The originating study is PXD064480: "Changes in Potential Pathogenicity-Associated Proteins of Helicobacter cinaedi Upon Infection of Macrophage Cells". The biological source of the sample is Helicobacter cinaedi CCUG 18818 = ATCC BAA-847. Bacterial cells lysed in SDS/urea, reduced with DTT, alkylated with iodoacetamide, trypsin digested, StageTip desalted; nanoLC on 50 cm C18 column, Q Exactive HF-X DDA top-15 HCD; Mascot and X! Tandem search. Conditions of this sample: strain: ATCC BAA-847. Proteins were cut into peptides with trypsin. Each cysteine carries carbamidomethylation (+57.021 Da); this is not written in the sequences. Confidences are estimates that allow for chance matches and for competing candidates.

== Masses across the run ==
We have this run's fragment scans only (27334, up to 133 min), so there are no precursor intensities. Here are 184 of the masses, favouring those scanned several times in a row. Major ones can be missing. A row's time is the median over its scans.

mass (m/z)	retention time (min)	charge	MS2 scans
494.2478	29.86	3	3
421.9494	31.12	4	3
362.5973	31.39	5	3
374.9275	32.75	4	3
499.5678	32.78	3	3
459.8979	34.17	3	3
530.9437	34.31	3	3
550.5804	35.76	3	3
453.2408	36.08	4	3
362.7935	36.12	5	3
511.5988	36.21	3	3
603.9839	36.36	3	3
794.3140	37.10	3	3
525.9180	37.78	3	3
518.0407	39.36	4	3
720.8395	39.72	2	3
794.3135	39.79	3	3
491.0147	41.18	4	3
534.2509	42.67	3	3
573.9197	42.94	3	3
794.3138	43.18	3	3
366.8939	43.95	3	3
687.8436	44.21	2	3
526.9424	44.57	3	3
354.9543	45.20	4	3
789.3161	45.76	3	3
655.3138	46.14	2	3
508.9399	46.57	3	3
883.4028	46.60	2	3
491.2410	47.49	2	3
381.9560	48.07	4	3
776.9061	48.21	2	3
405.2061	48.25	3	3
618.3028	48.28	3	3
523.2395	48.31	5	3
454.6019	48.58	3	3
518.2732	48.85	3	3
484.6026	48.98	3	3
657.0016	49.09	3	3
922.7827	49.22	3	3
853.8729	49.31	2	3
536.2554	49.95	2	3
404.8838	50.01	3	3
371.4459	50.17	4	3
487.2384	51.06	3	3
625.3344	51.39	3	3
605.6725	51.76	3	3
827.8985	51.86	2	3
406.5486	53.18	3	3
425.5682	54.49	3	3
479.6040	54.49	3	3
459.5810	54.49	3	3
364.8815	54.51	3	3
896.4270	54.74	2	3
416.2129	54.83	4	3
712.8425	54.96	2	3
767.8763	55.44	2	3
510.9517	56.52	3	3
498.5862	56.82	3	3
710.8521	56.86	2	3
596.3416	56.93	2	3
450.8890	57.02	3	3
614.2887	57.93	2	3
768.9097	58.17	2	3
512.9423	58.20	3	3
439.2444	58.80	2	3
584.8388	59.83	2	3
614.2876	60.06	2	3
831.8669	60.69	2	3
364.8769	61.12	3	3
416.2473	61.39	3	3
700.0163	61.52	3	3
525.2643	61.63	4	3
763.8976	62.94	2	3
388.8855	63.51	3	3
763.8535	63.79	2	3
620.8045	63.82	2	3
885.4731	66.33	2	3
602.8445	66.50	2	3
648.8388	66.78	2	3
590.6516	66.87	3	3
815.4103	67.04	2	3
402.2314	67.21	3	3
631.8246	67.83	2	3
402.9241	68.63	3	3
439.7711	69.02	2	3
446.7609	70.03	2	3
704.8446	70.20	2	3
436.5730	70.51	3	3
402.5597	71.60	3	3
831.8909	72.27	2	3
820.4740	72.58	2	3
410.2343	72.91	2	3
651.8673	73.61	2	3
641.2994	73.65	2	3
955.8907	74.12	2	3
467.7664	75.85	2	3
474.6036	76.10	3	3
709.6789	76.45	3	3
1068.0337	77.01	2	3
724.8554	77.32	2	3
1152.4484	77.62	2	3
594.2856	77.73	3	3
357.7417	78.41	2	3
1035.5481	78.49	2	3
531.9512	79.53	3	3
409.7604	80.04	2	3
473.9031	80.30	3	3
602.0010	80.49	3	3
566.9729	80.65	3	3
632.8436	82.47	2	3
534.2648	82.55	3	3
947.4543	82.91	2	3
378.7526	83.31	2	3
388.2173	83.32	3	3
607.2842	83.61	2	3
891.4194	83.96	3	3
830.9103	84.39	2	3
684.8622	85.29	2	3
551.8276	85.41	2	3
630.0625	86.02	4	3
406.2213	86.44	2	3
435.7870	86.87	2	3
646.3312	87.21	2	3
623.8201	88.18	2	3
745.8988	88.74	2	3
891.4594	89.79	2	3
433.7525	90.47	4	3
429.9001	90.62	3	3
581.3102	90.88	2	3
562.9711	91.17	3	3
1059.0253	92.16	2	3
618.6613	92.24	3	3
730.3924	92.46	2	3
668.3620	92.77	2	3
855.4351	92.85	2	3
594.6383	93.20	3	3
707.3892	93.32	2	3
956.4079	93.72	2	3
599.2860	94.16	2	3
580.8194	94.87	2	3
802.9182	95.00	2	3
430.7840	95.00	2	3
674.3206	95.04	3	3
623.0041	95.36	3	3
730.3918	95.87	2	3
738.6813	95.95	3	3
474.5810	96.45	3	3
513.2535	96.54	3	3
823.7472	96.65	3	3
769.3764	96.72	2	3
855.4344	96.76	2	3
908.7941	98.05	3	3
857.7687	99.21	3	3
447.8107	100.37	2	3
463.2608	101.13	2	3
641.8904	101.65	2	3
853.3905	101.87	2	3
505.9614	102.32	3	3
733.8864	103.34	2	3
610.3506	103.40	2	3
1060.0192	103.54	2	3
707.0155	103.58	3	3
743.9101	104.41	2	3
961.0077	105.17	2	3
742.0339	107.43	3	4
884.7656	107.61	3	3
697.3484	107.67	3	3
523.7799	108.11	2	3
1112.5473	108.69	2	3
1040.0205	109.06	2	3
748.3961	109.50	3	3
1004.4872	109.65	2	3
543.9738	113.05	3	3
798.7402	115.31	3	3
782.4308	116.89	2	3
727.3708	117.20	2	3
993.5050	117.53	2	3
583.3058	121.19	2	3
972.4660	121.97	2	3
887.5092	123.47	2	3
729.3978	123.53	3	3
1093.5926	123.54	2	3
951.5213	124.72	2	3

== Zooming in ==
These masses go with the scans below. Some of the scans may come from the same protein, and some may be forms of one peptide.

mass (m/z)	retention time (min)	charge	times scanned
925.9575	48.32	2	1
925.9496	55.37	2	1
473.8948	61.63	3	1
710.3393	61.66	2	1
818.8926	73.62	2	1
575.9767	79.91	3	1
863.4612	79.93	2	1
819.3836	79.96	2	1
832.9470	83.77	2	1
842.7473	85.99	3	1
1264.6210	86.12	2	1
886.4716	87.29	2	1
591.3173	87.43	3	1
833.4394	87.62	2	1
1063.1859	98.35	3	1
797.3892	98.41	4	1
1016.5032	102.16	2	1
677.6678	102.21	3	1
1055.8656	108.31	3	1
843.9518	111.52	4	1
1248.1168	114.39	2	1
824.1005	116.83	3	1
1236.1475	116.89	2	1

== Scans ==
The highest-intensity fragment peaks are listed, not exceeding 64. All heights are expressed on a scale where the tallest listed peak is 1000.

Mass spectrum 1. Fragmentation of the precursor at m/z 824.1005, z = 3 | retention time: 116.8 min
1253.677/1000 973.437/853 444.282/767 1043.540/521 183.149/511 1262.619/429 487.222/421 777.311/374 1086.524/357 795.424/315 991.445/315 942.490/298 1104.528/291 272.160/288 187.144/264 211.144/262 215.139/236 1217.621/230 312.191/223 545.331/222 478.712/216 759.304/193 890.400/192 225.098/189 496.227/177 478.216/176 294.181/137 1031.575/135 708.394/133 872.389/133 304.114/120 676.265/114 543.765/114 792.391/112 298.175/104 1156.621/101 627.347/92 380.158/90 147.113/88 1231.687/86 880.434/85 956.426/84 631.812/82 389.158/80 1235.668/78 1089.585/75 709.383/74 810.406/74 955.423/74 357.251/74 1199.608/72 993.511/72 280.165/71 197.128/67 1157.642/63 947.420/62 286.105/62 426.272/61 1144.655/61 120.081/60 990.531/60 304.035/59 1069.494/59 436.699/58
Labelled peaks: y1 = 147.11 | y4 = 444.28 | y5 = 545.33 | y6 = 708.39 | y7 = 795.42 | y8 = 942.49 | y9 = 1043.54 | y10 = 1156.62 | y11 = 1253.68 | y11^2+ = 627.35 | b2 = 225.10 | b6 = 676.27 | b7 = 777.31 | b7^2+ = 389.16 | b8 = 890.40 | b9 = 991.45 | b9^2+ = 496.23 | b10 = 1104.53 | b11 = 1217.62 | y4-18 = 426.27 | y11-18 = 1235.67 | b7-18 = 759.30 | b7-18^2+ = 380.16 | b8-18 = 872.39 | b8-18^2+ = 436.70 | b9-18 = 973.44 | b9-18^2+ = 487.22 | b10-18 = 1086.52 | b10-18^2+ = 543.77 | b11-18 = 1199.61 | int(LP-28) = 183.15 | int(TL-28) = 187.14 | int(TL-18) = 197.13 | int(LP) = 211.14 | int(TL) = 215.14 | int(PSL-18) = 280.17 | int(PIT-18) = 294.18 | int(PSL) = 298.18 | int(PIT) = 312.19 | imm. F = 120.08
Rank 1: SHSYSNTLTLLPITFSYTPSLK
Reliability: almost certain, 99%
Source protein: Gp5/Type VI secretion system Vgr protein OB-fold domain-containing protein (HCBAA847_1455, A0AAI8QHD2)

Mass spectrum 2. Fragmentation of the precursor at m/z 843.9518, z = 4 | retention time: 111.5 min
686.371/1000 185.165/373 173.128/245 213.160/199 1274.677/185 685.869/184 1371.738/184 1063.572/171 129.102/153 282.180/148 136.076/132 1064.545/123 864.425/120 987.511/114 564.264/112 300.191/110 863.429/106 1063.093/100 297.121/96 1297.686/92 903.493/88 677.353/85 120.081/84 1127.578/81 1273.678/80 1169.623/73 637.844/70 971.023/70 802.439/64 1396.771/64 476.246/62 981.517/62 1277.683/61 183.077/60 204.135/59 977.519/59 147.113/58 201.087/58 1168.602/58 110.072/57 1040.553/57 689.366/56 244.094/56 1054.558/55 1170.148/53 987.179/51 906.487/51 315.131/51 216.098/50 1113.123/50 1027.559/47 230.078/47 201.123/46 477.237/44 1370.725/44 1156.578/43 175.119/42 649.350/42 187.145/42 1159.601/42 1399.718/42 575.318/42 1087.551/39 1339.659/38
Labelled peaks: y1 = 147.11 | y5 = 476.25 | y6 = 575.32 | y7 = 689.37 | y8 = 802.44 | y9 = 903.49 | y10 = 1040.55 | y11 = 1127.58 | y13 = 1297.69 | y13^2+ = 649.35 | y14 = 1396.77 | y19^2+ = 971.02 | y20^2+ = 1027.56 | y21^2+ = 1063.09 | y23^2+ = 1169.62 | y29^3+ = 987.18 | b2 = 213.16 | b3 = 300.19 | y1-18 = 129.10 | y21-17^2+ = 1054.56 | b3-18 = 282.18 | a2 = 185.17 | int(GAS) = 216.10 | int(GGE) = 244.09 | imm. H = 110.07 | imm. Y = 136.08 | y29^3+ 13C = 987.51
Rank 1: IVSIGGEYNTNVALSKDTIVGLSHTLNVGASNK with an M+1 precursor
Reliability: highly likely, 90%
Source protein: Gp5/Type VI secretion system Vgr protein OB-fold domain-containing protein (HCBAA847_1455, A0AAI8QHD2)

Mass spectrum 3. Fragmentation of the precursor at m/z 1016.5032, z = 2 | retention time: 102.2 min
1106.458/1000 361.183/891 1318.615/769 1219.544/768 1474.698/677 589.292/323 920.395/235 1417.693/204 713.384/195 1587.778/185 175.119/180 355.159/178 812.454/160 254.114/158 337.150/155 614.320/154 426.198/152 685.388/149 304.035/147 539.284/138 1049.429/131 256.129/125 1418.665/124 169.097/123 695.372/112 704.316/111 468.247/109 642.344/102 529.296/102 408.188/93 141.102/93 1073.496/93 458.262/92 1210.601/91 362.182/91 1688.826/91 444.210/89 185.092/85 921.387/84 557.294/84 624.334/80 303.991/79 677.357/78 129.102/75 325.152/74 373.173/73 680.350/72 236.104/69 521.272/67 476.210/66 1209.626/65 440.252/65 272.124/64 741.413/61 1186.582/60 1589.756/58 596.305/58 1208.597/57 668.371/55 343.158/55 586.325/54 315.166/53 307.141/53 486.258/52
Labelled peaks: y1 = 175.12 | y3 = 361.18 | y4 = 476.21 | y5 = 589.29 | y6 = 704.32 | y8 = 920.40 | y9 = 1049.43 | y10 = 1106.46 | y11 = 1219.54 | y12 = 1318.62 | y13 = 1417.69 | y14 = 1474.70 | y15 = 1587.78 | y16 = 1688.83 | b2 = 169.10 | b3 = 256.13 | b4 = 343.16 | b5 = 444.21 | b6 = 557.29 | b7 = 614.32 | b8 = 713.38 | b9 = 812.45 | b4-18 = 325.15 | b5-18 = 426.20 | b6-18 = 539.28 | b7-18 = 596.31 | b8-18 = 695.37 | a2 = 141.10 | a4 = 315.17 | a6 = 529.30 | a8 = 685.39 | int(PS) = 185.09 | int(PSS-18) = 254.11 | int(PSS) = 272.12 | int(PSST) = 373.17 | int(PSSTL) = 486.26
Rank 1: APSSTLGVVIGESEDIDGER with an M+1 precursor
Reliability: almost certain, 99%
Source protein: Gp5/Type VI secretion system Vgr protein OB-fold domain-containing protein (HCBAA847_1455, A0AAI8QHD2)

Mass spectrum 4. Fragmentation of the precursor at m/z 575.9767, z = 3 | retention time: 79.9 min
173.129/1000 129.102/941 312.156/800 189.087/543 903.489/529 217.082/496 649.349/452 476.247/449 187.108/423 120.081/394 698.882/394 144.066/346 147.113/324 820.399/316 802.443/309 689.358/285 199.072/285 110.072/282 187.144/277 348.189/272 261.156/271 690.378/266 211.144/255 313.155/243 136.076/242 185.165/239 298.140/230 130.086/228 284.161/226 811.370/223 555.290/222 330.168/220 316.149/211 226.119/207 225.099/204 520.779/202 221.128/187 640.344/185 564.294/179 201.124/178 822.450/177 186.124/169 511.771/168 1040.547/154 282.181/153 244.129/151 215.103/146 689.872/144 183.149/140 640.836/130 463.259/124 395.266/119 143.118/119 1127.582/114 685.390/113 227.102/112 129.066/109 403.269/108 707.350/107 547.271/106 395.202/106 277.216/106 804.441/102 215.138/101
Labelled peaks: y1 = 147.11 | y2 = 261.16 | y3 = 348.19 | y5 = 476.25 | y7 = 689.36 | y8 = 802.44 | y9 = 903.49 | y10 = 1040.55 | y10^2+ = 520.78 | y11 = 1127.58 | y11^2+ = 564.29 | y13^2+ = 649.35 | y14^2+ = 698.88 | b2 = 217.08 | b3 = 330.17 | b14^2+ = 689.87 | y1-18 = 129.10 | y1-17 = 130.09 | y2-17 = 244.13 | y10-18^2+ = 511.77 | y11-18^2+ = 555.29 | y13-18^2+ = 640.34 | y13-17^2+ = 640.84 | b2-18 = 199.07 | b3-18 = 312.16 | a2 = 189.09 | int(GA) = 129.07 | int(LS-28) = 173.13 | int(TI-28) = 187.14 | int(LS) = 201.12 | int(TI) = 215.14 | int(SH) = 225.10 | int(GLSH) = 395.20 | imm. H = 110.07
Rank 1: DTIVGLSHTLNVGASNK
Reliability: almost certain, 99%
Source protein: Gp5/Type VI secretion system Vgr protein OB-fold domain-containing protein (HCBAA847_1455, A0AAI8QHD2)

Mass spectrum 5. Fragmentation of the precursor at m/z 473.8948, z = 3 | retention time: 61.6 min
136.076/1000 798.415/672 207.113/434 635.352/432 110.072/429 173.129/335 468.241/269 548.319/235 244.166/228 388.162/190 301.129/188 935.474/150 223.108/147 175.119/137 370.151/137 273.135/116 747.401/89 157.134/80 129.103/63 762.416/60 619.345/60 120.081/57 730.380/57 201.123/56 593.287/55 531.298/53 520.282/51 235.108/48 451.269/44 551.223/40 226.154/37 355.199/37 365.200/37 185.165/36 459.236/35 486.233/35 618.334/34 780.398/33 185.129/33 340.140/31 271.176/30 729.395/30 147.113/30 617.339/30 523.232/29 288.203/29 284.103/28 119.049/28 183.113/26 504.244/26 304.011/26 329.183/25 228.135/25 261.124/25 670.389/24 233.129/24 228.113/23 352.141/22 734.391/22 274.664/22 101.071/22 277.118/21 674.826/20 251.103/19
Labelled peaks: y1 = 175.12 | y2 = 288.20 | y3 = 451.27 | y4 = 548.32 | y4^2+ = 274.66 | y5 = 635.35 | y6 = 798.42 | y7 = 935.47 | y7^2+ = 468.24 | y9^2+ = 593.29 | y10^2+ = 674.83 | b2 = 235.11 | y2-17 = 271.18 | y4-17 = 531.30 | y5-18 = 617.34 | y6-18 = 780.40 | y7-18^2+ = 459.24 | a2 = 207.11 | int(YS-28) = 223.11 | int(PY-28) = 233.13 | int(YS) = 251.10 | int(PY) = 261.12 | int(YH-28) = 273.14 | int(YH) = 301.13 | int(SYH-18) = 370.15 | int(SYH) = 388.16 | int(YSYH) = 551.22 | imm. H = 110.07 | imm. Y = 136.08
Rank 1: AYSYHYSPYLR
Reliability: almost certain, 99%
Source protein: Gp5/Type VI secretion system Vgr protein OB-fold domain-containing protein (HCBAA847_1455, A0AAI8QHD2)

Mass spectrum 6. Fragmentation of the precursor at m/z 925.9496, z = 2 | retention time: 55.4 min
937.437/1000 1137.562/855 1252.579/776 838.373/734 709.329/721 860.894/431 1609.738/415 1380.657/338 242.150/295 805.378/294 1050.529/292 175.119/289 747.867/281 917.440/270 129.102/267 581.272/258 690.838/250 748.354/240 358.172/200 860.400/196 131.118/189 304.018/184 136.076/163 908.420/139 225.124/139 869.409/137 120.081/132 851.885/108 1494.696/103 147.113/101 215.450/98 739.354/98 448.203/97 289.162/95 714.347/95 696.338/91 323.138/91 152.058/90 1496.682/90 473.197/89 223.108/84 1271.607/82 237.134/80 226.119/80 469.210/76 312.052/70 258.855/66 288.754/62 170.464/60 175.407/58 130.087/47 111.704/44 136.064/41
Labelled peaks: y1 = 175.12 | y4 = 581.27 | y6 = 709.33 | y7 = 838.37 | y8 = 937.44 | y9 = 1050.53 | y10 = 1137.56 | y11 = 1252.58 | y12 = 1380.66 | y12^2+ = 690.84 | y13 = 1494.70 | y13^2+ = 747.87 | y14 = 1609.74 | y14^2+ = 805.38 | y15^2+ = 869.41 | b2 = 242.15 | b6 = 714.35 | y13-17^2+ = 739.35 | y15-18^2+ = 860.40 | y15-17^2+ = 860.89 | b2-17 = 225.12 | b6-18 = 696.34 | parent-17^2+ = 917.44 | int(N[+0.9840]NK) = 358.17 | int(N[+0.9840]NKD) = 473.20 | imm. Y = 136.08
Rank 1: IQN[+0.9840]NKDSIVEGAYNER
Reliability: about even, 50%
Alternatives: IQNN[+0.9840]KDSIVEGAYNER - about even, 45%
The peaks do not settle the modification site.
Source protein: Gp5/Type VI secretion system Vgr protein OB-fold domain-containing protein (HCBAA847_1455, A0AAI8QHD2)

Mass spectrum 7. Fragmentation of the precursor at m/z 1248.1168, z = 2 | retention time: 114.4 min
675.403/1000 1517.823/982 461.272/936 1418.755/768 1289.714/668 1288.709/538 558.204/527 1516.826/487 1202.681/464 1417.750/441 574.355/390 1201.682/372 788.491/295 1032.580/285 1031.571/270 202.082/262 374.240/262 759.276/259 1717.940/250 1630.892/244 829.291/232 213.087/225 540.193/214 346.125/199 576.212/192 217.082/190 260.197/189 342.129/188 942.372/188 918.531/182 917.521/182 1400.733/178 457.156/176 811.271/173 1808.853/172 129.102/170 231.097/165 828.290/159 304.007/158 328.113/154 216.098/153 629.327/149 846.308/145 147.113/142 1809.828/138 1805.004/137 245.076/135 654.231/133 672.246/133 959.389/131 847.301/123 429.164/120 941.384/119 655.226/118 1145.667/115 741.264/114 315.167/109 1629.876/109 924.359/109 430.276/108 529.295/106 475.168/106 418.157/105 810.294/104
Labelled peaks: y1 = 147.11 | y2 = 260.20 | y3 = 374.24 | y4 = 461.27 | y5 = 574.36 | y6 = 675.40 | y7 = 788.49 | y8 = 917.52 | y9 = 1031.57 | y11 = 1201.68 | y12 = 1288.71 | y13 = 1417.75 | y14 = 1516.83 | b2 = 231.10 | b4 = 475.17 | b5 = 576.21 | y1-18 = 129.10 | y13-17 = 1400.73 | b2-18 = 213.09 | b3-18 = 342.13 | b4-18 = 457.16 | b5-18 = 558.20 | b6-18 = 672.25 | b7-18 = 759.28 | b8-18 = 846.31 | b8-17 = 847.30 | b9-18 = 959.39 | int(NS) = 202.08 | int(TN) = 216.10 | int(DT) = 217.08 | int(ED) = 245.08 | int(LSN) = 315.17 | int(TED-18) = 328.11 | int(TED) = 346.13 | int(DTNS) = 418.16 | y8 13C = 918.53 | y9 13C = 1032.58 | y11 13C = 1202.68 | y12 13C = 1289.71 | y13 13C = 1418.76 | y14 13C = 1517.82
Rank 1: ETEDTNSSIVESGLNEITLSNIK with an M+2 precursor
Reliability: almost certain, 99%
Source protein: Gp5/Type VI secretion system Vgr protein OB-fold domain-containing protein (HCBAA847_1455, A0AAI8QHD2)

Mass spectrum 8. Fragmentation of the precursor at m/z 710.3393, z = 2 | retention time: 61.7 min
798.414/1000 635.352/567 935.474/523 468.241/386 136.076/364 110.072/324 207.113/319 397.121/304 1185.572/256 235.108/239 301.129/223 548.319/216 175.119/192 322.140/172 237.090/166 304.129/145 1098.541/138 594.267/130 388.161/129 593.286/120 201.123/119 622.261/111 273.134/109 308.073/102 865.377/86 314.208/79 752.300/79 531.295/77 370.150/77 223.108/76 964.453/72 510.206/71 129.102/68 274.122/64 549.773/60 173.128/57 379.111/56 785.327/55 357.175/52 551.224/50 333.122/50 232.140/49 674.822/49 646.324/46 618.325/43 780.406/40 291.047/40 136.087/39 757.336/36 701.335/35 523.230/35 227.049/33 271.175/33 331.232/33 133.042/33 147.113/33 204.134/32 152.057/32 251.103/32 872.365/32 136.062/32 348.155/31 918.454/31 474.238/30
Same neutral mass as scan 5, at another charge and at about the same time. Recurring here: that scan's y1, y4, y5, y6, y7, y7^2+, y9^2+ and y10^2+.
Labelled peaks: y1 = 175.12 | y4 = 548.32 | y5 = 635.35 | y6 = 798.41 | y7 = 935.47 | y7^2+ = 468.24 | y8 = 1098.54 | y8^2+ = 549.77 | y9 = 1185.57 | y9^2+ = 593.29 | y10^2+ = 674.82 | b2 = 235.11 | b3 = 322.14 | b5 = 622.26 | b6 = 785.33 | b7 = 872.37 | y2-17 = 271.18 | y4-17 = 531.30 | y5-17 = 618.33 | y6-18 = 780.41 | y7-17 = 918.45 | b3-18 = 304.13 | a2 = 207.11 | a5 = 594.27 | a6 = 757.34 | parent-18^2+ = 701.34 | int(YS-28) = 223.11 | int(YS) = 251.10 | int(YH-28) = 273.13 | int(YH) = 301.13 | int(YSP) = 348.16 | int(SYH-18) = 370.15 | int(SYH) = 388.16 | int(YSYH) = 551.22 | imm. H = 110.07 | imm. Y = 136.08
Rank 1: AYSYHYSPYLR
Reliability: almost certain, 99%
Source protein: Gp5/Type VI secretion system Vgr protein OB-fold domain-containing protein (HCBAA847_1455, A0AAI8QHD2)

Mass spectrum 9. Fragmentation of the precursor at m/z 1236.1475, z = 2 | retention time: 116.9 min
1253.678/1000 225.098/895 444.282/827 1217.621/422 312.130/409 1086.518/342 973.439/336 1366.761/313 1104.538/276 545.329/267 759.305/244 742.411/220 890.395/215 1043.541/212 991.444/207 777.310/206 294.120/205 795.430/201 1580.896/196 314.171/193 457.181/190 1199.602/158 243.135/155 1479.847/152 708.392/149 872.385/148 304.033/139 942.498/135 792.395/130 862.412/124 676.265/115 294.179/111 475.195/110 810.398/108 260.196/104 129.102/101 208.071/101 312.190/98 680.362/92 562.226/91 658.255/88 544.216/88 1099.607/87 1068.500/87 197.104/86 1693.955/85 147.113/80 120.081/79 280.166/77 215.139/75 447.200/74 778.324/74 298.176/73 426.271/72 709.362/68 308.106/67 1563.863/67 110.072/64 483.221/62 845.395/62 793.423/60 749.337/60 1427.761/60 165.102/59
Labelled peaks: y1 = 147.11 | y2 = 260.20 | y4 = 444.28 | y5 = 545.33 | y6 = 708.39 | y7 = 795.43 | y8 = 942.50 | y9 = 1043.54 | y11 = 1253.68 | y12 = 1366.76 | y13 = 1479.85 | y14 = 1580.90 | y15 = 1693.96 | b2 = 225.10 | b3 = 312.13 | b4 = 475.20 | b5 = 562.23 | b6 = 676.27 | b7 = 777.31 | b8 = 890.40 | b9 = 991.44 | b10 = 1104.54 | b11 = 1217.62 | b13 = 1427.76 | y1-18 = 129.10 | y4-18 = 426.27 | y14-17 = 1563.86 | b3-18 = 294.12 | b4-18 = 457.18 | b5-18 = 544.22 | b6-18 = 658.26 | b7-18 = 759.31 | b8-18 = 872.39 | b9-18 = 973.44 | b10-18 = 1086.52 | b11-18 = 1199.60 | a2 = 197.10 | a4 = 447.20 | int(TL) = 215.14 | int(PSL-18) = 280.17 | int(PIT-18) = 294.18 | int(PSL) = 298.18 | int(PIT) = 312.19 | imm. H = 110.07 | imm. F = 120.08
Rank 1: SHSYSNTLTLLPITFSYTPSLK with an M+1 precursor
Reliability: almost certain, 99%
Source protein: Gp5/Type VI secretion system Vgr protein OB-fold domain-containing protein (HCBAA847_1455, A0AAI8QHD2)

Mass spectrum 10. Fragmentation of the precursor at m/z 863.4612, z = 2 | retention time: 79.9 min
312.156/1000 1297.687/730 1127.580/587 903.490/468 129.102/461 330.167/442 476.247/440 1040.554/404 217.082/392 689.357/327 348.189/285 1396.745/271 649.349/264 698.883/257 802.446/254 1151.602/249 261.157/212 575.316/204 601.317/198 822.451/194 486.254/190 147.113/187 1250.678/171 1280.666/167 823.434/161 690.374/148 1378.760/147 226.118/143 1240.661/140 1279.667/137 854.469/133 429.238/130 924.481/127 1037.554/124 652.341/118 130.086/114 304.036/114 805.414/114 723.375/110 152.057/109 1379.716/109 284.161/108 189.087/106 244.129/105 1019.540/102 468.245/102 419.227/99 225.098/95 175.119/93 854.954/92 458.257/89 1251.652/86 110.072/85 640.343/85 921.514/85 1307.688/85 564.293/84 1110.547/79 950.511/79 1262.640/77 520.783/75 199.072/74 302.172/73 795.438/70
Same neutral mass as scan 4, in a different charge state and at about the same time. Recurring here: scan 4's y8, y9, y10, y10^2+, y11, y11^2+, y13^2+ and y14^2+.
Labelled peaks: y1 = 147.11 | y2 = 261.16 | y3 = 348.19 | y4 = 419.23 | y5 = 476.25 | y6 = 575.32 | y7 = 689.36 | y8 = 802.45 | y9 = 903.49 | y10 = 1040.55 | y10^2+ = 520.78 | y11 = 1127.58 | y11^2+ = 564.29 | y12 = 1240.66 | y13 = 1297.69 | y13^2+ = 649.35 | y14 = 1396.75 | y14^2+ = 698.88 | b2 = 217.08 | b3 = 330.17 | b4 = 429.24 | b5 = 486.25 | b8 = 823.43 | b9 = 924.48 | b10 = 1037.55 | b11 = 1151.60 | b12 = 1250.68 | b13 = 1307.69 | y1-18 = 129.10 | y1-17 = 130.09 | y2-17 = 244.13 | y11-17 = 1110.55 | y13-18 = 1279.67 | y13-17 = 1280.67 | y13-18^2+ = 640.34 | y14-18 = 1378.76 | y14-17 = 1379.72 | y14-17^2+ = 690.37 | b2-18 = 199.07 | b3-18 = 312.16 | b5-18 = 468.25 | b8-18 = 805.41 | b10-18 = 1019.54 | a2 = 189.09 | a3 = 302.17 | a8 = 795.44 | parent-18^2+ = 854.47 | parent-17^2+ = 854.95 | int(SH) = 225.10 | imm. H = 110.07
Rank 1: DTIVGLSHTLNVGASNK
Reliability: almost certain, 99%
Source protein: Gp5/Type VI secretion system Vgr protein OB-fold domain-containing protein (HCBAA847_1455, A0AAI8QHD2)

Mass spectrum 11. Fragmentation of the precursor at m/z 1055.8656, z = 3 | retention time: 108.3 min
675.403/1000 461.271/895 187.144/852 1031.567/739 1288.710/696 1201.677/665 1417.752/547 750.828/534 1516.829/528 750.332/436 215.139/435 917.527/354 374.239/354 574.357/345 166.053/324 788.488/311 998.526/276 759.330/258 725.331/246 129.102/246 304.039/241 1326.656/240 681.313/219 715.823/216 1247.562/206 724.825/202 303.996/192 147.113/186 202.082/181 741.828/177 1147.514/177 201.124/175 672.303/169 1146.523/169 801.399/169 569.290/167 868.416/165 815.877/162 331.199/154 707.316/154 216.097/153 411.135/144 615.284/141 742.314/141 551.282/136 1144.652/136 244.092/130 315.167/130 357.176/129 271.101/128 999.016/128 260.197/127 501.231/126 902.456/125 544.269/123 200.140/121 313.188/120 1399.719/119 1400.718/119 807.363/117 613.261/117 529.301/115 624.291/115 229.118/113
Labelled peaks: y1 = 147.11 | y2 = 260.20 | y3 = 374.24 | y4 = 461.27 | y5 = 574.36 | y6 = 675.40 | y7 = 788.49 | y8 = 917.53 | y9 = 1031.57 | y10 = 1144.65 | y11 = 1201.68 | y12 = 1288.71 | y13 = 1417.75 | y14 = 1516.83 | b2 = 215.14 | b5 = 544.27 | b7 = 801.40 | b8 = 902.46 | b10 = 1146.52 | b11 = 1247.56 | b11^2+ = 624.29 | b12^2+ = 681.31 | b13^2+ = 724.83 | y1-18 = 129.10 | y13-17 = 1400.72 | b11-18^2+ = 615.28 | b12-18^2+ = 672.30 | b13-18^2+ = 715.82 | b14-18^2+ = 759.33 | b15-18^2+ = 815.88 | a2 = 187.14 | int(SI) = 201.12 | int(NS) = 202.08 | int(NT) = 216.10 | int(VE) = 229.12 | int(NE) = 244.09 | int(LSN) = 315.17 | int(LNE) = 357.18 | b13^2+ 13C = 725.33
Rank 1: TLNNTKETEDTNSSIVESGLNEITLSNIK with an M+1 precursor
Reliability: almost certain, 99%
Source protein: Gp5/Type VI secretion system Vgr protein OB-fold domain-containing protein (HCBAA847_1455, A0AAI8QHD2)

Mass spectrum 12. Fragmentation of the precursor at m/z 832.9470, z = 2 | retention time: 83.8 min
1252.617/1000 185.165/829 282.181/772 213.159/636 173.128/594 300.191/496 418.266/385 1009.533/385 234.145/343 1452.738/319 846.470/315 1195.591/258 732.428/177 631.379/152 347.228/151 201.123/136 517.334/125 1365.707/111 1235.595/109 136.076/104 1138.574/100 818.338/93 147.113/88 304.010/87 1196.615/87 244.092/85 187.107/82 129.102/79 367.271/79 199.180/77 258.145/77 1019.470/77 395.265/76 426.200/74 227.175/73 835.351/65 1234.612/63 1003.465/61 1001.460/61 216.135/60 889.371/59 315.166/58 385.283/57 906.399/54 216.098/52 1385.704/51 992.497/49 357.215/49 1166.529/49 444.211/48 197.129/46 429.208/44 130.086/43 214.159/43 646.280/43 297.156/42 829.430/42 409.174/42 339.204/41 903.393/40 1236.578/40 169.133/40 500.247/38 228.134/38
Labelled peaks: y1 = 147.11 | y2 = 234.15 | y3 = 347.23 | y4 = 418.27 | y5 = 517.33 | y6 = 631.38 | y7 = 732.43 | y8 = 846.47 | y9 = 1009.53 | y10 = 1138.57 | y11 = 1195.59 | y12 = 1252.62 | y13 = 1365.71 | y14 = 1452.74 | b2 = 213.16 | b3 = 300.19 | y1-18 = 129.10 | y1-17 = 130.09 | y2-18 = 216.14 | y9-17 = 992.50 | y12-18 = 1234.61 | y12-17 = 1235.60 | b3-18 = 282.18 | b4-18 = 395.27 | a2 = 185.17 | int(SI-28) = 173.13 | int(VS) = 187.11 | int(SI) = 201.12 | int(NT) = 216.10 | int(IGG) = 228.13 | int(GGE) = 244.09 | int(SIG) = 258.15 | int(TNV-18) = 297.16 | int(TNV) = 315.17 | int(VSIG) = 357.22 | int(NTNV) = 429.21 | imm. Y = 136.08
Rank 1: IVSIGGEYNTNVALSK
Reliability: almost certain, 99%
Source protein: Gp5/Type VI secretion system Vgr protein OB-fold domain-containing protein (HCBAA847_1455, A0AAI8QHD2)

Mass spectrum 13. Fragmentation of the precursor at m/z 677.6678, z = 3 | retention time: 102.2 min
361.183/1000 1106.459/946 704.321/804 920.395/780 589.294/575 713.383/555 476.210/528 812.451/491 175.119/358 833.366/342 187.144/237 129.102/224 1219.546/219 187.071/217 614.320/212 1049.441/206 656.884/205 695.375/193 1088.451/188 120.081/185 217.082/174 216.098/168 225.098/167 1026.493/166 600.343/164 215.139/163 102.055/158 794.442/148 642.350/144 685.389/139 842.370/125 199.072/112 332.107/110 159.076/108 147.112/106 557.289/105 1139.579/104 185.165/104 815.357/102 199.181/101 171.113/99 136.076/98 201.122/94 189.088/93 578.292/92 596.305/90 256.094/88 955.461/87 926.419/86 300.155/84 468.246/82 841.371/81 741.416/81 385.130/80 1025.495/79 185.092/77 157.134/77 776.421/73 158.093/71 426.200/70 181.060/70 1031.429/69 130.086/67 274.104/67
Labelled peaks: y1 = 175.12 | y3 = 361.18 | y4 = 476.21 | y5 = 589.29 | y6 = 704.32 | y7 = 833.37 | y8 = 920.40 | y9 = 1049.44 | y10 = 1106.46 | y11 = 1219.55 | b6 = 557.29 | b7 = 614.32 | b8 = 713.38 | b9 = 812.45 | y1-17 = 158.09 | y7-18 = 815.36 | y9-18 = 1031.43 | y10-18 = 1088.45 | b5-18 = 426.20 | b7-18 = 596.31 | b8-18 = 695.38 | b9-18 = 794.44 | a8 = 685.39 | int(GE-28) = 159.08 | int(LG) = 171.11 | int(PS) = 185.09 | int(GE) = 187.07 | int(TL-28) = 187.14 | int(ST) = 189.09 | int(ES-18) = 199.07 | int(TL) = 215.14 | int(ES) = 217.08 | int(GES-18) = 256.09 | int(GES) = 274.10 | int(IGE) = 300.16 | int(SED) = 332.11 | imm. E = 102.06
Rank 1: APSSTLGVVIGESEDIDGER
Reliability: almost certain, 99%
Source protein: Gp5/Type VI secretion system Vgr protein OB-fold domain-containing protein (HCBAA847_1455, A0AAI8QHD2)

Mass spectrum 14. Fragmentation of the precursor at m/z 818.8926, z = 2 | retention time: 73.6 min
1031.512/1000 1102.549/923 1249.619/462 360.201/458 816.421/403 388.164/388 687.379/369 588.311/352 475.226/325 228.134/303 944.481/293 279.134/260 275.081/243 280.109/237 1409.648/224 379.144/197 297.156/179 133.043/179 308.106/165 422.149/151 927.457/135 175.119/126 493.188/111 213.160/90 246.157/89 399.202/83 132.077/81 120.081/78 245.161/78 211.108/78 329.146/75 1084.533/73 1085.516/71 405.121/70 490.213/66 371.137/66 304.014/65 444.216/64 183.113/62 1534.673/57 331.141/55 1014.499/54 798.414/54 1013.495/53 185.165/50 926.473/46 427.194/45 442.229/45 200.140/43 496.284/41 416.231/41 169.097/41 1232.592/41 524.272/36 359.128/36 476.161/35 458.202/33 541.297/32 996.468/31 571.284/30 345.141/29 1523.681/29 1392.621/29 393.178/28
Labelled peaks: y1 = 175.12 | y2 = 246.16 | y3 = 360.20 | y4 = 475.23 | y5 = 588.31 | y6 = 687.38 | y7 = 816.42 | y8 = 944.48 | y9 = 1031.51 | y10 = 1102.55 | y11 = 1249.62 | y12 = 1409.65 | y13 = 1523.68 | b2 = 228.13 | b3 = 388.16 | y4-17 = 458.20 | y5-17 = 571.28 | y7-18 = 798.41 | y8-18 = 926.47 | y8-17 = 927.46 | y9-18 = 1013.50 | y10-18 = 1084.53 | y10-17 = 1085.52 | y11-17 = 1232.59 | y12-17 = 1392.62 | b2-17 = 211.11 | b3-17 = 371.14 | a2 = 200.14 | int(VI-28) = 185.17 | int(VI) = 213.16 | int(NC) = 275.08 | int(CF-28) = 280.11 | int(CF) = 308.11 | int(SQE) = 345.14 | int(CFA) = 379.14 | int(NCF) = 422.15 | int(VIDN) = 442.23 | int(NCFA) = 493.19 | imm. F = 120.08 | imm. C(cam) = 133.04 | y9-18 13C = 1014.50
Rank 1: INCFASQEVIDNAR
Reliability: almost certain, 99%
Source protein: Gp5/Type VI secretion system Vgr protein OB-fold domain-containing protein (HCBAA847_1455, A0AAI8QHD2)

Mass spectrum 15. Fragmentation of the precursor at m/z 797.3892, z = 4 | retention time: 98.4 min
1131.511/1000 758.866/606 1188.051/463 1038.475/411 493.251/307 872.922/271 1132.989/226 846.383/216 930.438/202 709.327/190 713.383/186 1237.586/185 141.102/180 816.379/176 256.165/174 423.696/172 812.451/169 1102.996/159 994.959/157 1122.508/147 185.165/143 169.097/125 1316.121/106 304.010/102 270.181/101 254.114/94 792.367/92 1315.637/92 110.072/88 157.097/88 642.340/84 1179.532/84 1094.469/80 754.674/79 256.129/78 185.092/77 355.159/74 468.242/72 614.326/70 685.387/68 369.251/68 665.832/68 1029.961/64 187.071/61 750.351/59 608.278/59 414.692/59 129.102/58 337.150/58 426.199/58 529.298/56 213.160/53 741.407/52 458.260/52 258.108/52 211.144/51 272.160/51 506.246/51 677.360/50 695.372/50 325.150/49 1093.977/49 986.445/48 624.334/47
Labelled peaks: y4 = 493.25 | y5 = 608.28 | y6 = 709.33 | y7 = 846.38 | y7^2+ = 423.70 | y11^2+ = 665.83 | y13^2+ = 758.87 | y13^3+ = 506.25 | y14^2+ = 816.38 | y15^2+ = 872.92 | y16^2+ = 930.44 | y17^2+ = 994.96 | y18^2+ = 1038.48 | y19^2+ = 1103.00 | y20^2+ = 1131.51 | y20^3+ = 754.67 | y21^2+ = 1188.05 | y21^3+ = 792.37 | y22^2+ = 1237.59 | y24^2+ = 1315.64 | b2 = 169.10 | b3 = 256.13 | b8 = 713.38 | b9 = 812.45 | y7-18^2+ = 414.69 | y13-17^2+ = 750.35 | y17-17^2+ = 986.45 | y18-17^2+ = 1029.96 | y19-18^2+ = 1093.98 | y19-17^2+ = 1094.47 | y20-18^2+ = 1122.51 | y21-17^2+ = 1179.53 | b4-18 = 325.15 | b5-18 = 426.20 | b8-18 = 695.37 | a2 = 141.10 | a8 = 685.39 | int(GV-28) = 129.10 | int(GV) = 157.10 | int(PS) = 185.09 | int(VI-28) = 185.17 | int(GE) = 187.07 | int(VI) = 213.16 | int(GVV) = 256.17 | int(LGV) = 270.18 | int(TLG) = 272.16 | int(LGVV) = 369.25 | imm. H = 110.07
Rank 1: APSSTLGVVIGESEDIDGERNTIHTDNFGR
Reliability: almost certain, 99%
Source protein: Gp5/Type VI secretion system Vgr protein OB-fold domain-containing protein (HCBAA847_1455, A0AAI8QHD2)

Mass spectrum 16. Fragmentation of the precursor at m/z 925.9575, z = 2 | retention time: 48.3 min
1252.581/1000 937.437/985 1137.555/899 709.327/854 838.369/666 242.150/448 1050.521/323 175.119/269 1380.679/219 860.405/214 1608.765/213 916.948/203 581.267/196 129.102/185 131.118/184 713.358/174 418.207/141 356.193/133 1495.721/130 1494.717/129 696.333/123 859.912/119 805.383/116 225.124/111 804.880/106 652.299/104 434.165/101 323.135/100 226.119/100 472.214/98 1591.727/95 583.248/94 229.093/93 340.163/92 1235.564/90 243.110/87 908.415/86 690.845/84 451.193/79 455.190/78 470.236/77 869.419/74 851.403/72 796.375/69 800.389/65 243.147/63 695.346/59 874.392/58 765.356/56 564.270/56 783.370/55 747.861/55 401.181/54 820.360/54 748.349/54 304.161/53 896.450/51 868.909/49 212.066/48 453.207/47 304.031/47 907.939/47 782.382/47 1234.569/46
Labelled peaks: y1 = 175.12 | y2 = 304.16 | y3 = 418.21 | y4 = 581.27 | y5 = 652.30 | y6 = 709.33 | y7 = 838.37 | y8 = 937.44 | y9 = 1050.52 | y10 = 1137.56 | y11 = 1252.58 | y12 = 1380.68 | y12^2+ = 690.85 | y13 = 1494.72 | y13^2+ = 747.86 | y14 = 1608.77 | y14^2+ = 804.88 | y15^2+ = 868.91 | b2 = 242.15 | b3 = 356.19 | b4 = 470.24 | b6 = 713.36 | b7 = 800.39 | y3-17 = 401.18 | y7-18 = 820.36 | y11-18 = 1234.57 | y11-17 = 1235.56 | y14-17 = 1591.73 | y14-17^2+ = 796.38 | y15-18^2+ = 859.91 | y15-17^2+ = 860.41 | b2-17 = 225.12 | b4-17 = 453.21 | b6-18 = 695.35 | b6-17 = 696.33 | b7-18 = 782.38 | b7-17 = 783.37 | b8-17 = 896.45 | parent-17^2+ = 916.95 | int(NN) = 229.09 | int(QN) = 243.11 | int(NK) = 243.15 | int(NNKD) = 472.21 | y14^2+ 13C = 805.38 | y13 13C = 1495.72
Rank 1: IQNNKDSIVEGAYNER with an M+1 precursor
Reliability: almost certain, 99%
Source protein: Gp5/Type VI secretion system Vgr protein OB-fold domain-containing protein (HCBAA847_1455, A0AAI8QHD2)

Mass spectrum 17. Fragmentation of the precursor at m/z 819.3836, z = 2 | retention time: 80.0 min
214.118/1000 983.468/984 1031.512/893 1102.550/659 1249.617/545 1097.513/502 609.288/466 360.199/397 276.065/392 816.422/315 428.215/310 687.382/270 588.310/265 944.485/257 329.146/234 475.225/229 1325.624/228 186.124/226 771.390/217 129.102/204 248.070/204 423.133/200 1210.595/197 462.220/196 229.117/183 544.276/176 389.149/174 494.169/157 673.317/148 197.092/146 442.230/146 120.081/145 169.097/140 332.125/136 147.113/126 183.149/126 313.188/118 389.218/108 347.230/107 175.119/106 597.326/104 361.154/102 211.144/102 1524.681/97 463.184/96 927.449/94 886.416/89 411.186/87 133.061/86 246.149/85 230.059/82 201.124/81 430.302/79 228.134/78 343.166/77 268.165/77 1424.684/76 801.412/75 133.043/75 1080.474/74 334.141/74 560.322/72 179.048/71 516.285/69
Against scan 14, this peptide measures about 0.98 Da heavier. The peaks in common include that scan's y4, y5, y6, y7, y8, y9, y10 and y11. Moved by the same mass: that scan's b2 to 229.12, b3 to 389.15, y13 to 1524.68.
Labelled peaks: y1 = 175.12 | y3 = 360.20 | y4 = 475.23 | y5 = 588.31 | y6 = 687.38 | y7 = 816.42 | y8 = 944.49 | y9 = 1031.51 | y10 = 1102.55 | y11 = 1249.62 | y13 = 1524.68 | b2 = 229.12 | b3 = 389.15 | y8-17 = 927.45 | a2 = 201.12 | a3 = 361.15 | int(N[+0.9840]CF) = 423.13 | int(VIDN) = 442.23 | int(N[+0.9840]CFA) = 494.17 | imm. F = 120.08 | imm. C(cam) = 133.04
Rank 1: IN[+0.9840]CFASQEVIDNAR
Reliability: almost certain, 99%
Source protein: Gp5/Type VI secretion system Vgr protein OB-fold domain-containing protein (HCBAA847_1455, A0AAI8QHD2)

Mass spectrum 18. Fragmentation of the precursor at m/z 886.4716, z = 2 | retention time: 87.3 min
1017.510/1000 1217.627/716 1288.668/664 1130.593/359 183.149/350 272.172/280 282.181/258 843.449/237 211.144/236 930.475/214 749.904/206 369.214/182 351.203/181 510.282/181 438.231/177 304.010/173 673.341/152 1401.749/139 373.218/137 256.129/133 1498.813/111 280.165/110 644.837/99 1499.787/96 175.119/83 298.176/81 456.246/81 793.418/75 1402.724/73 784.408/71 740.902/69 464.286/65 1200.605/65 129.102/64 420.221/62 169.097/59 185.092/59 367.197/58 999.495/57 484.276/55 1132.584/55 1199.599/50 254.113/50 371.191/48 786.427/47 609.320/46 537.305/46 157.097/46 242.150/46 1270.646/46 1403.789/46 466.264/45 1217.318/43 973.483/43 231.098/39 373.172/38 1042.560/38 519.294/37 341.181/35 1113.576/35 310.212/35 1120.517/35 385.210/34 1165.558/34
Labelled peaks: y1 = 175.12 | y2 = 272.17 | y3 = 373.22 | y4 = 510.28 | y5 = 673.34 | y6 = 786.43 | y7 = 843.45 | y8 = 930.48 | y9 = 1017.51 | y10 = 1130.59 | y11 = 1217.63 | y11^2+ = 609.32 | y12 = 1288.67 | y12^2+ = 644.84 | y13 = 1401.75 | y14 = 1498.81 | y14^2+ = 749.90 | y15^2+ = 793.42 | b4 = 371.19 | b5 = 484.28 | y9-18 = 999.50 | y10-17 = 1113.58 | y11-17 = 1200.61 | y12-18 = 1270.65 | y14-18^2+ = 740.90 | y15-18^2+ = 784.41 | b2-18 = 169.10 | b3-18 = 256.13 | b5-18 = 466.26 | b6-18 = 537.31 | int(SP-28) = 157.10 | int(PI-28) = 183.15 | int(SP) = 185.09 | int(PI) = 211.14 | int(SPI-18) = 280.17 | int(PIA) = 282.18 | int(SPI) = 298.18 | int(SPIA) = 369.21 | int(SSPI) = 385.21
Rank 1: VSSPIASISSGLYHTPR
Reliability: almost certain, 99%
Source protein: Gp5/Type VI secretion system Vgr protein OB-fold domain-containing protein (HCBAA847_1455, A0AAI8QHD2)

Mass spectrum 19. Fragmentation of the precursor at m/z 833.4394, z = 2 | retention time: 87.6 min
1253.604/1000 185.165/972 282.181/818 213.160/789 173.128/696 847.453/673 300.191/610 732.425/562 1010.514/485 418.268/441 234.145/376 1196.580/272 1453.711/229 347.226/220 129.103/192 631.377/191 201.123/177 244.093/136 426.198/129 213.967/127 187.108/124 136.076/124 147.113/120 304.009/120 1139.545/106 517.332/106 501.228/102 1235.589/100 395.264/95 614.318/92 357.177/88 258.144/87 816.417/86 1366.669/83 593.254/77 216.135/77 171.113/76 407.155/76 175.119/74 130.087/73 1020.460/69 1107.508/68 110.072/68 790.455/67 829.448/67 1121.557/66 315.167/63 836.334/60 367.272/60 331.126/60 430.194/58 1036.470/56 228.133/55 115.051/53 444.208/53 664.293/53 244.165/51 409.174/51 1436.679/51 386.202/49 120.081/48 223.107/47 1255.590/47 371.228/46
Compared with scan 12, the neutral mass is about 0.98 Da heavier. The peaks in common include scan 12's b3, y1, y2, y3, y4, y5, y6 and y7. Shifted by that mass: scan 12's y8 to 847.45, y9 to 1010.51, y10 to 1139.55, y11 to 1196.58, y12 to 1253.60.
Labelled peaks: y1 = 147.11 | y2 = 234.15 | y3 = 347.23 | y4 = 418.27 | y5 = 517.33 | y6 = 631.38 | y7 = 732.43 | y8 = 847.45 | y9 = 1010.51 | y10 = 1139.55 | y11 = 1196.58 | y12 = 1253.60 | y13 = 1366.67 | y14 = 1453.71 | b2 = 213.16 | b3 = 300.19 | y1-18 = 129.10 | y1-17 = 130.09 | y2-18 = 216.14 | y8-18 = 829.45 | y10-18 = 1121.56 | y12-18 = 1235.59 | y14-17 = 1436.68 | b3-18 = 282.18 | b4-18 = 395.26 | a2 = 185.17 | int(GG) = 115.05 | int(IG) = 171.11 | int(SI-28) = 173.13 | int(VS) = 187.11 | int(SI) = 201.12 | int(IGG) = 228.13 | int(GGE) = 244.09 | int(SIG) = 258.14 | int(TNV) = 315.17 | int(N[+0.9840]TN) = 331.13 | int(IGGE) = 357.18 | int(VALS) = 371.23 | int(TNVA) = 386.20 | int(GGEY) = 407.16 | int(N[+0.9840]TNV) = 430.19 | imm. Y = 136.08
Rank 1: IVSIGGEYN[+0.9840]TNVALSK
Reliability: almost certain, 99%
Source protein: Gp5/Type VI secretion system Vgr protein OB-fold domain-containing protein (HCBAA847_1455, A0AAI8QHD2)

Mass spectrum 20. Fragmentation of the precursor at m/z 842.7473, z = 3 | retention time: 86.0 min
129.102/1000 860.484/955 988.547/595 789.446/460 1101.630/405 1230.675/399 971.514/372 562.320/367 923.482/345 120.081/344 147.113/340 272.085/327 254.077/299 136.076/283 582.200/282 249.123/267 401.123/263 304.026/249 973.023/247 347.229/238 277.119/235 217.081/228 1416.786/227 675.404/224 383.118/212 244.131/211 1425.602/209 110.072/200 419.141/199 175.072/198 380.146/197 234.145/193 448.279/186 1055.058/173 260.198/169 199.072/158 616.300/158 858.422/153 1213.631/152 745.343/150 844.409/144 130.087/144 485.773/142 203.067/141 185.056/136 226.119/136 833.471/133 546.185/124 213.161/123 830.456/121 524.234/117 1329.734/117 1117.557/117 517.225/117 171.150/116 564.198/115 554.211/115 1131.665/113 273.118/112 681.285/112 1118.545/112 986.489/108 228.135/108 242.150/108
Labelled peaks: y1 = 147.11 | y2 = 260.20 | y3 = 347.23 | y4 = 448.28 | y5 = 562.32 | y6 = 675.40 | y7 = 789.45 | y8 = 860.48 | y9 = 988.55 | y10 = 1101.63 | y11 = 1230.68 | y12 = 1329.73 | y13 = 1416.79 | y15^2+ = 830.46 | y17^2+ = 923.48 | y18^2+ = 973.02 | b2 = 203.07 | b4 = 419.14 | b5 = 582.20 | b13 = 1425.60 | y1-18 = 129.10 | y1-17 = 130.09 | y9-17 = 971.51 | y9-18^2+ = 485.77 | y11-17 = 1213.63 | b2-18 = 185.06 | b3-18 = 272.09 | b5-18 = 564.20 | a2 = 175.07 | a5 = 554.21 | int(SE-18) = 199.07 | int(SE) = 217.08 | int(NL) = 228.14 | int(IQ) = 242.15 | int(DK) = 244.13 | int(SEY) = 380.15 | imm. Y = 136.08
Rank 1: DSSEYVGEDKSVEIQANLNTSIK
Reliability: almost certain, 99%
Source protein: Gp5/Type VI secretion system Vgr protein OB-fold domain-containing protein (HCBAA847_1455, A0AAI8QHD2)

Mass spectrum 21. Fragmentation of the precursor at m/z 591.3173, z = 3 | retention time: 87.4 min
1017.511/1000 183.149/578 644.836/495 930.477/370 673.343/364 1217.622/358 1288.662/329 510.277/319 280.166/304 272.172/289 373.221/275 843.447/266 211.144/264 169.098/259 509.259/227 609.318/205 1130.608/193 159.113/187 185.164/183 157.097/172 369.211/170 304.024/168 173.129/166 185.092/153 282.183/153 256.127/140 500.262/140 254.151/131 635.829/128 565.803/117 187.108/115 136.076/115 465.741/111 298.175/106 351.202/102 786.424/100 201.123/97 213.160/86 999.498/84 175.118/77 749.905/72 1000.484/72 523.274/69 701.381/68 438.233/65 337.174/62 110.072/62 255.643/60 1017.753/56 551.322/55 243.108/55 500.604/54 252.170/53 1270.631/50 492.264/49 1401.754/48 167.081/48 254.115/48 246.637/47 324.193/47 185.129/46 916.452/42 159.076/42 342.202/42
Same neutral mass as scan 18, in a different charge state and at about the same time. Recurring here: scan 18's y9, y10, y11, y11^2+, y12, y12^2+, y13 and y14^2+.
Labelled peaks: y1 = 175.12 | y2 = 272.17 | y3 = 373.22 | y4 = 510.28 | y4^2+ = 255.64 | y5 = 673.34 | y5^2+ = 337.17 | y6 = 786.42 | y7 = 843.45 | y8 = 930.48 | y8^2+ = 465.74 | y9 = 1017.51 | y9^2+ = 509.26 | y10 = 1130.61 | y10^2+ = 565.80 | y11 = 1217.62 | y11^2+ = 609.32 | y12 = 1288.66 | y12^2+ = 644.84 | y13 = 1401.75 | y13^2+ = 701.38 | y14^2+ = 749.91 | b2 = 187.11 | y4-18 = 492.26 | y4-18^2+ = 246.64 | y9-18 = 999.50 | y9-17 = 1000.48 | y9-18^2+ = 500.26 | y12-18^2+ = 635.83 | b2-18 = 169.10 | b3-18 = 256.13 | a2 = 159.11 | int(SP-28) = 157.10 | int(AS) = 159.08 | int(SP-18) = 167.08 | int(SI-28) = 173.13 | int(PI-28) = 183.15 | int(SP) = 185.09 | int(IA) = 185.13 | int(SI) = 201.12 | int(PI) = 211.14 | int(SPI-18) = 280.17 | int(PIA) = 282.18 | int(SPI) = 298.18 | int(SPIA) = 369.21 | imm. H = 110.07 | imm. Y = 136.08
Rank 1: VSSPIASISSGLYHTPR
Reliability: almost certain, 99%
Source protein: Gp5/Type VI secretion system Vgr protein OB-fold domain-containing protein (HCBAA847_1455, A0AAI8QHD2)

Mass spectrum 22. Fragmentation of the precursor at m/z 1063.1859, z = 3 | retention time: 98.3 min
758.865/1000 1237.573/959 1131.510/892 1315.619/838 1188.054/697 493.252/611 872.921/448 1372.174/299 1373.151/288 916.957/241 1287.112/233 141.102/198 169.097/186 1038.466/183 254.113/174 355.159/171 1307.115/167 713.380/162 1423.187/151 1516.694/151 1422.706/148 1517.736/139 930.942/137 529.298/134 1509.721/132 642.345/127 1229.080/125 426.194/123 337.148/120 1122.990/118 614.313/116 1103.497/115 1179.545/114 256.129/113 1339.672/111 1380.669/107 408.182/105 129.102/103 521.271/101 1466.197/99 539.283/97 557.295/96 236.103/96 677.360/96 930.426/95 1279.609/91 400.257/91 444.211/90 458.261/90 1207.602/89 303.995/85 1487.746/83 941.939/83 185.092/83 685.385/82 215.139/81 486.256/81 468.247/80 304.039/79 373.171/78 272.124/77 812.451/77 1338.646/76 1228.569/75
Labelled peaks: y4 = 493.25 | y13^2+ = 758.87 | y15^2+ = 872.92 | y16^2+ = 930.43 | y18^2+ = 1038.47 | y20^2+ = 1131.51 | y21^2+ = 1188.05 | y22^2+ = 1237.57 | y23^2+ = 1287.11 | y24^2+ = 1315.62 | y25^2+ = 1372.17 | y26^2+ = 1422.71 | y27^2+ = 1466.20 | y28^2+ = 1509.72 | b2 = 169.10 | b3 = 256.13 | b5 = 444.21 | b6 = 557.30 | b7 = 614.31 | b8 = 713.38 | b9 = 812.45 | y20-17^2+ = 1122.99 | y21-17^2+ = 1179.55 | y22-18^2+ = 1228.57 | y22-17^2+ = 1229.08 | y24-17^2+ = 1307.12 | b5-18 = 426.19 | b6-18 = 539.28 | b26-18^2+ = 1338.65 | a2 = 141.10 | a6 = 529.30 | a8 = 685.39 | int(PS) = 185.09 | int(TL) = 215.14 | int(PSS-18) = 254.11 | int(PSS) = 272.12 | int(PSST) = 373.17 | int(PSSTL) = 486.26
Rank 1: APSSTLGVVIGESEDIDGERNTIHTDNFGR with an M+1 precursor
Reliability: highly likely, 90%
Source protein: Gp5/Type VI secretion system Vgr protein OB-fold domain-containing protein (HCBAA847_1455, A0AAI8QHD2)

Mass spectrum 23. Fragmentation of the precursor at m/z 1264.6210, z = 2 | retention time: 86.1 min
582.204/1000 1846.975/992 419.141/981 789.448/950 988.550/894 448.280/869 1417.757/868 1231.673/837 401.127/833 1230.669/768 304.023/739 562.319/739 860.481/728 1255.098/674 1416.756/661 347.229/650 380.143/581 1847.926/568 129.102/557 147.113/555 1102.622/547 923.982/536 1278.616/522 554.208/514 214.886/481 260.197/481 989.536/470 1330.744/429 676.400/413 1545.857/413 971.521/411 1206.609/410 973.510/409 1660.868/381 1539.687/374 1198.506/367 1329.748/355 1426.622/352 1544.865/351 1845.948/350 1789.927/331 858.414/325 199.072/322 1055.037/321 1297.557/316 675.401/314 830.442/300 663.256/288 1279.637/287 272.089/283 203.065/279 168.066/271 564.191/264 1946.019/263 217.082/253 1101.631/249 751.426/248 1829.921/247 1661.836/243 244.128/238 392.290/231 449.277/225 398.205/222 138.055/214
Labelled peaks: y1 = 147.11 | y2 = 260.20 | y3 = 347.23 | y4 = 448.28 | y5 = 562.32 | y6 = 675.40 | y7 = 789.45 | y8 = 860.48 | y9 = 988.55 | y10 = 1101.63 | y11 = 1230.67 | y12 = 1329.75 | y13 = 1416.76 | y14 = 1544.87 | y15^2+ = 830.44 | y17 = 1845.95 | b2 = 203.07 | b4 = 419.14 | b5 = 582.20 | y1-18 = 129.10 | y9-17 = 971.52 | b3-18 = 272.09 | b4-18 = 401.13 | b5-18 = 564.19 | b6-18 = 663.26 | a5 = 554.21 | parent-17^2+ = 1255.10 | int(SE-18) = 199.07 | int(SE) = 217.08 | int(DK) = 244.13 | int(SEY) = 380.14 | y6 13C = 676.40 | y11 13C = 1231.67 | y12 13C = 1330.74 | y13 13C = 1417.76 | y14 13C = 1545.86
Rank 1: DSSEYVGEDKSVEIQANLNTSIK with an M+2 precursor
Reliability: highly likely, 95%
Source protein: Gp5/Type VI secretion system Vgr protein OB-fold domain-containing protein (HCBAA847_1455, A0AAI8QHD2)

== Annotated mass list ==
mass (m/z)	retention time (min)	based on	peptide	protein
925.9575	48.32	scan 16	IQNNKDSIVEGAYNER with an M+1 precursor	Gp5/Type VI secretion system Vgr protein OB-fold domain-containing protein (A0AAI8QHD2)
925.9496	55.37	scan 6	IQN[+0.9840]NKDSIVEGAYNER (site uncertain)	Gp5/Type VI secretion system Vgr protein OB-fold domain-containing protein (A0AAI8QHD2)
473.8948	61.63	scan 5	AYSYHYSPYLR	Gp5/Type VI secretion system Vgr protein OB-fold domain-containing protein (A0AAI8QHD2)
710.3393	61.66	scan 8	AYSYHYSPYLR	Gp5/Type VI secretion system Vgr protein OB-fold domain-containing protein (A0AAI8QHD2)
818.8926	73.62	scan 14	INCFASQEVIDNAR	Gp5/Type VI secretion system Vgr protein OB-fold domain-containing protein (A0AAI8QHD2)
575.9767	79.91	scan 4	DTIVGLSHTLNVGASNK	Gp5/Type VI secretion system Vgr protein OB-fold domain-containing protein (A0AAI8QHD2)
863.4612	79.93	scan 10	DTIVGLSHTLNVGASNK	Gp5/Type VI secretion system Vgr protein OB-fold domain-containing protein (A0AAI8QHD2)
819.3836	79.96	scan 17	IN[+0.9840]CFASQEVIDNAR	Gp5/Type VI secretion system Vgr protein OB-fold domain-containing protein (A0AAI8QHD2)
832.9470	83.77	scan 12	IVSIGGEYNTNVALSK	Gp5/Type VI secretion system Vgr protein OB-fold domain-containing protein (A0AAI8QHD2)
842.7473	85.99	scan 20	DSSEYVGEDKSVEIQANLNTSIK	Gp5/Type VI secretion system Vgr protein OB-fold domain-containing protein (A0AAI8QHD2)
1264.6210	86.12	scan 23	DSSEYVGEDKSVEIQANLNTSIK with an M+2 precursor	Gp5/Type VI secretion system Vgr protein OB-fold domain-containing protein (A0AAI8QHD2)
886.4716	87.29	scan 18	VSSPIASISSGLYHTPR	Gp5/Type VI secretion system Vgr protein OB-fold domain-containing protein (A0AAI8QHD2)
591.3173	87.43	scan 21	VSSPIASISSGLYHTPR	Gp5/Type VI secretion system Vgr protein OB-fold domain-containing protein (A0AAI8QHD2)
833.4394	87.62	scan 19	IVSIGGEYN[+0.9840]TNVALSK	Gp5/Type VI secretion system Vgr protein OB-fold domain-containing protein (A0AAI8QHD2)
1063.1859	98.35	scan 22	APSSTLGVVIGESEDIDGERNTIHTDNFGR with an M+1 precursor	Gp5/Type VI secretion system Vgr protein OB-fold domain-containing protein (A0AAI8QHD2)
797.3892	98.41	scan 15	APSSTLGVVIGESEDIDGERNTIHTDNFGR	Gp5/Type VI secretion system Vgr protein OB-fold domain-containing protein (A0AAI8QHD2)
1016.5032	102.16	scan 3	APSSTLGVVIGESEDIDGER with an M+1 precursor	Gp5/Type VI secretion system Vgr protein OB-fold domain-containing protein (A0AAI8QHD2)
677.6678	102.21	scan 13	APSSTLGVVIGESEDIDGER	Gp5/Type VI secretion system Vgr protein OB-fold domain-containing protein (A0AAI8QHD2)
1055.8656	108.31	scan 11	TLNNTKETEDTNSSIVESGLNEITLSNIK with an M+1 precursor	Gp5/Type VI secretion system Vgr protein OB-fold domain-containing protein (A0AAI8QHD2)
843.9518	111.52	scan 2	IVSIGGEYNTNVALSKDTIVGLSHTLNVGASNK with an M+1 precursor	Gp5/Type VI secretion system Vgr protein OB-fold domain-containing protein (A0AAI8QHD2)
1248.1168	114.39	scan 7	ETEDTNSSIVESGLNEITLSNIK with an M+2 precursor	Gp5/Type VI secretion system Vgr protein OB-fold domain-containing protein (A0AAI8QHD2)
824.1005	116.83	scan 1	SHSYSNTLTLLPITFSYTPSLK	Gp5/Type VI secretion system Vgr protein OB-fold domain-containing protein (A0AAI8QHD2)
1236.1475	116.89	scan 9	SHSYSNTLTLLPITFSYTPSLK with an M+1 precursor	Gp5/Type VI secretion system Vgr protein OB-fold domain-containing protein (A0AAI8QHD2)

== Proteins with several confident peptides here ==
- Scans 1, 2, 3, 4, 5, 6, 7, 8, 9, 10, 11, 12, 13, 14, 15, 16, 17, 18, 19, 20, 21, 22 and 23: 13 peptides of Gp5/Type VI secretion system Vgr protein OB-fold domain-containing protein (HCBAA847_1455, A0AAI8QHD2). These scans cover residues 503-524, 529-558, 563-576, 646-673, 720-748, 773-788, 802-834 and 840-862 of its 986 residues.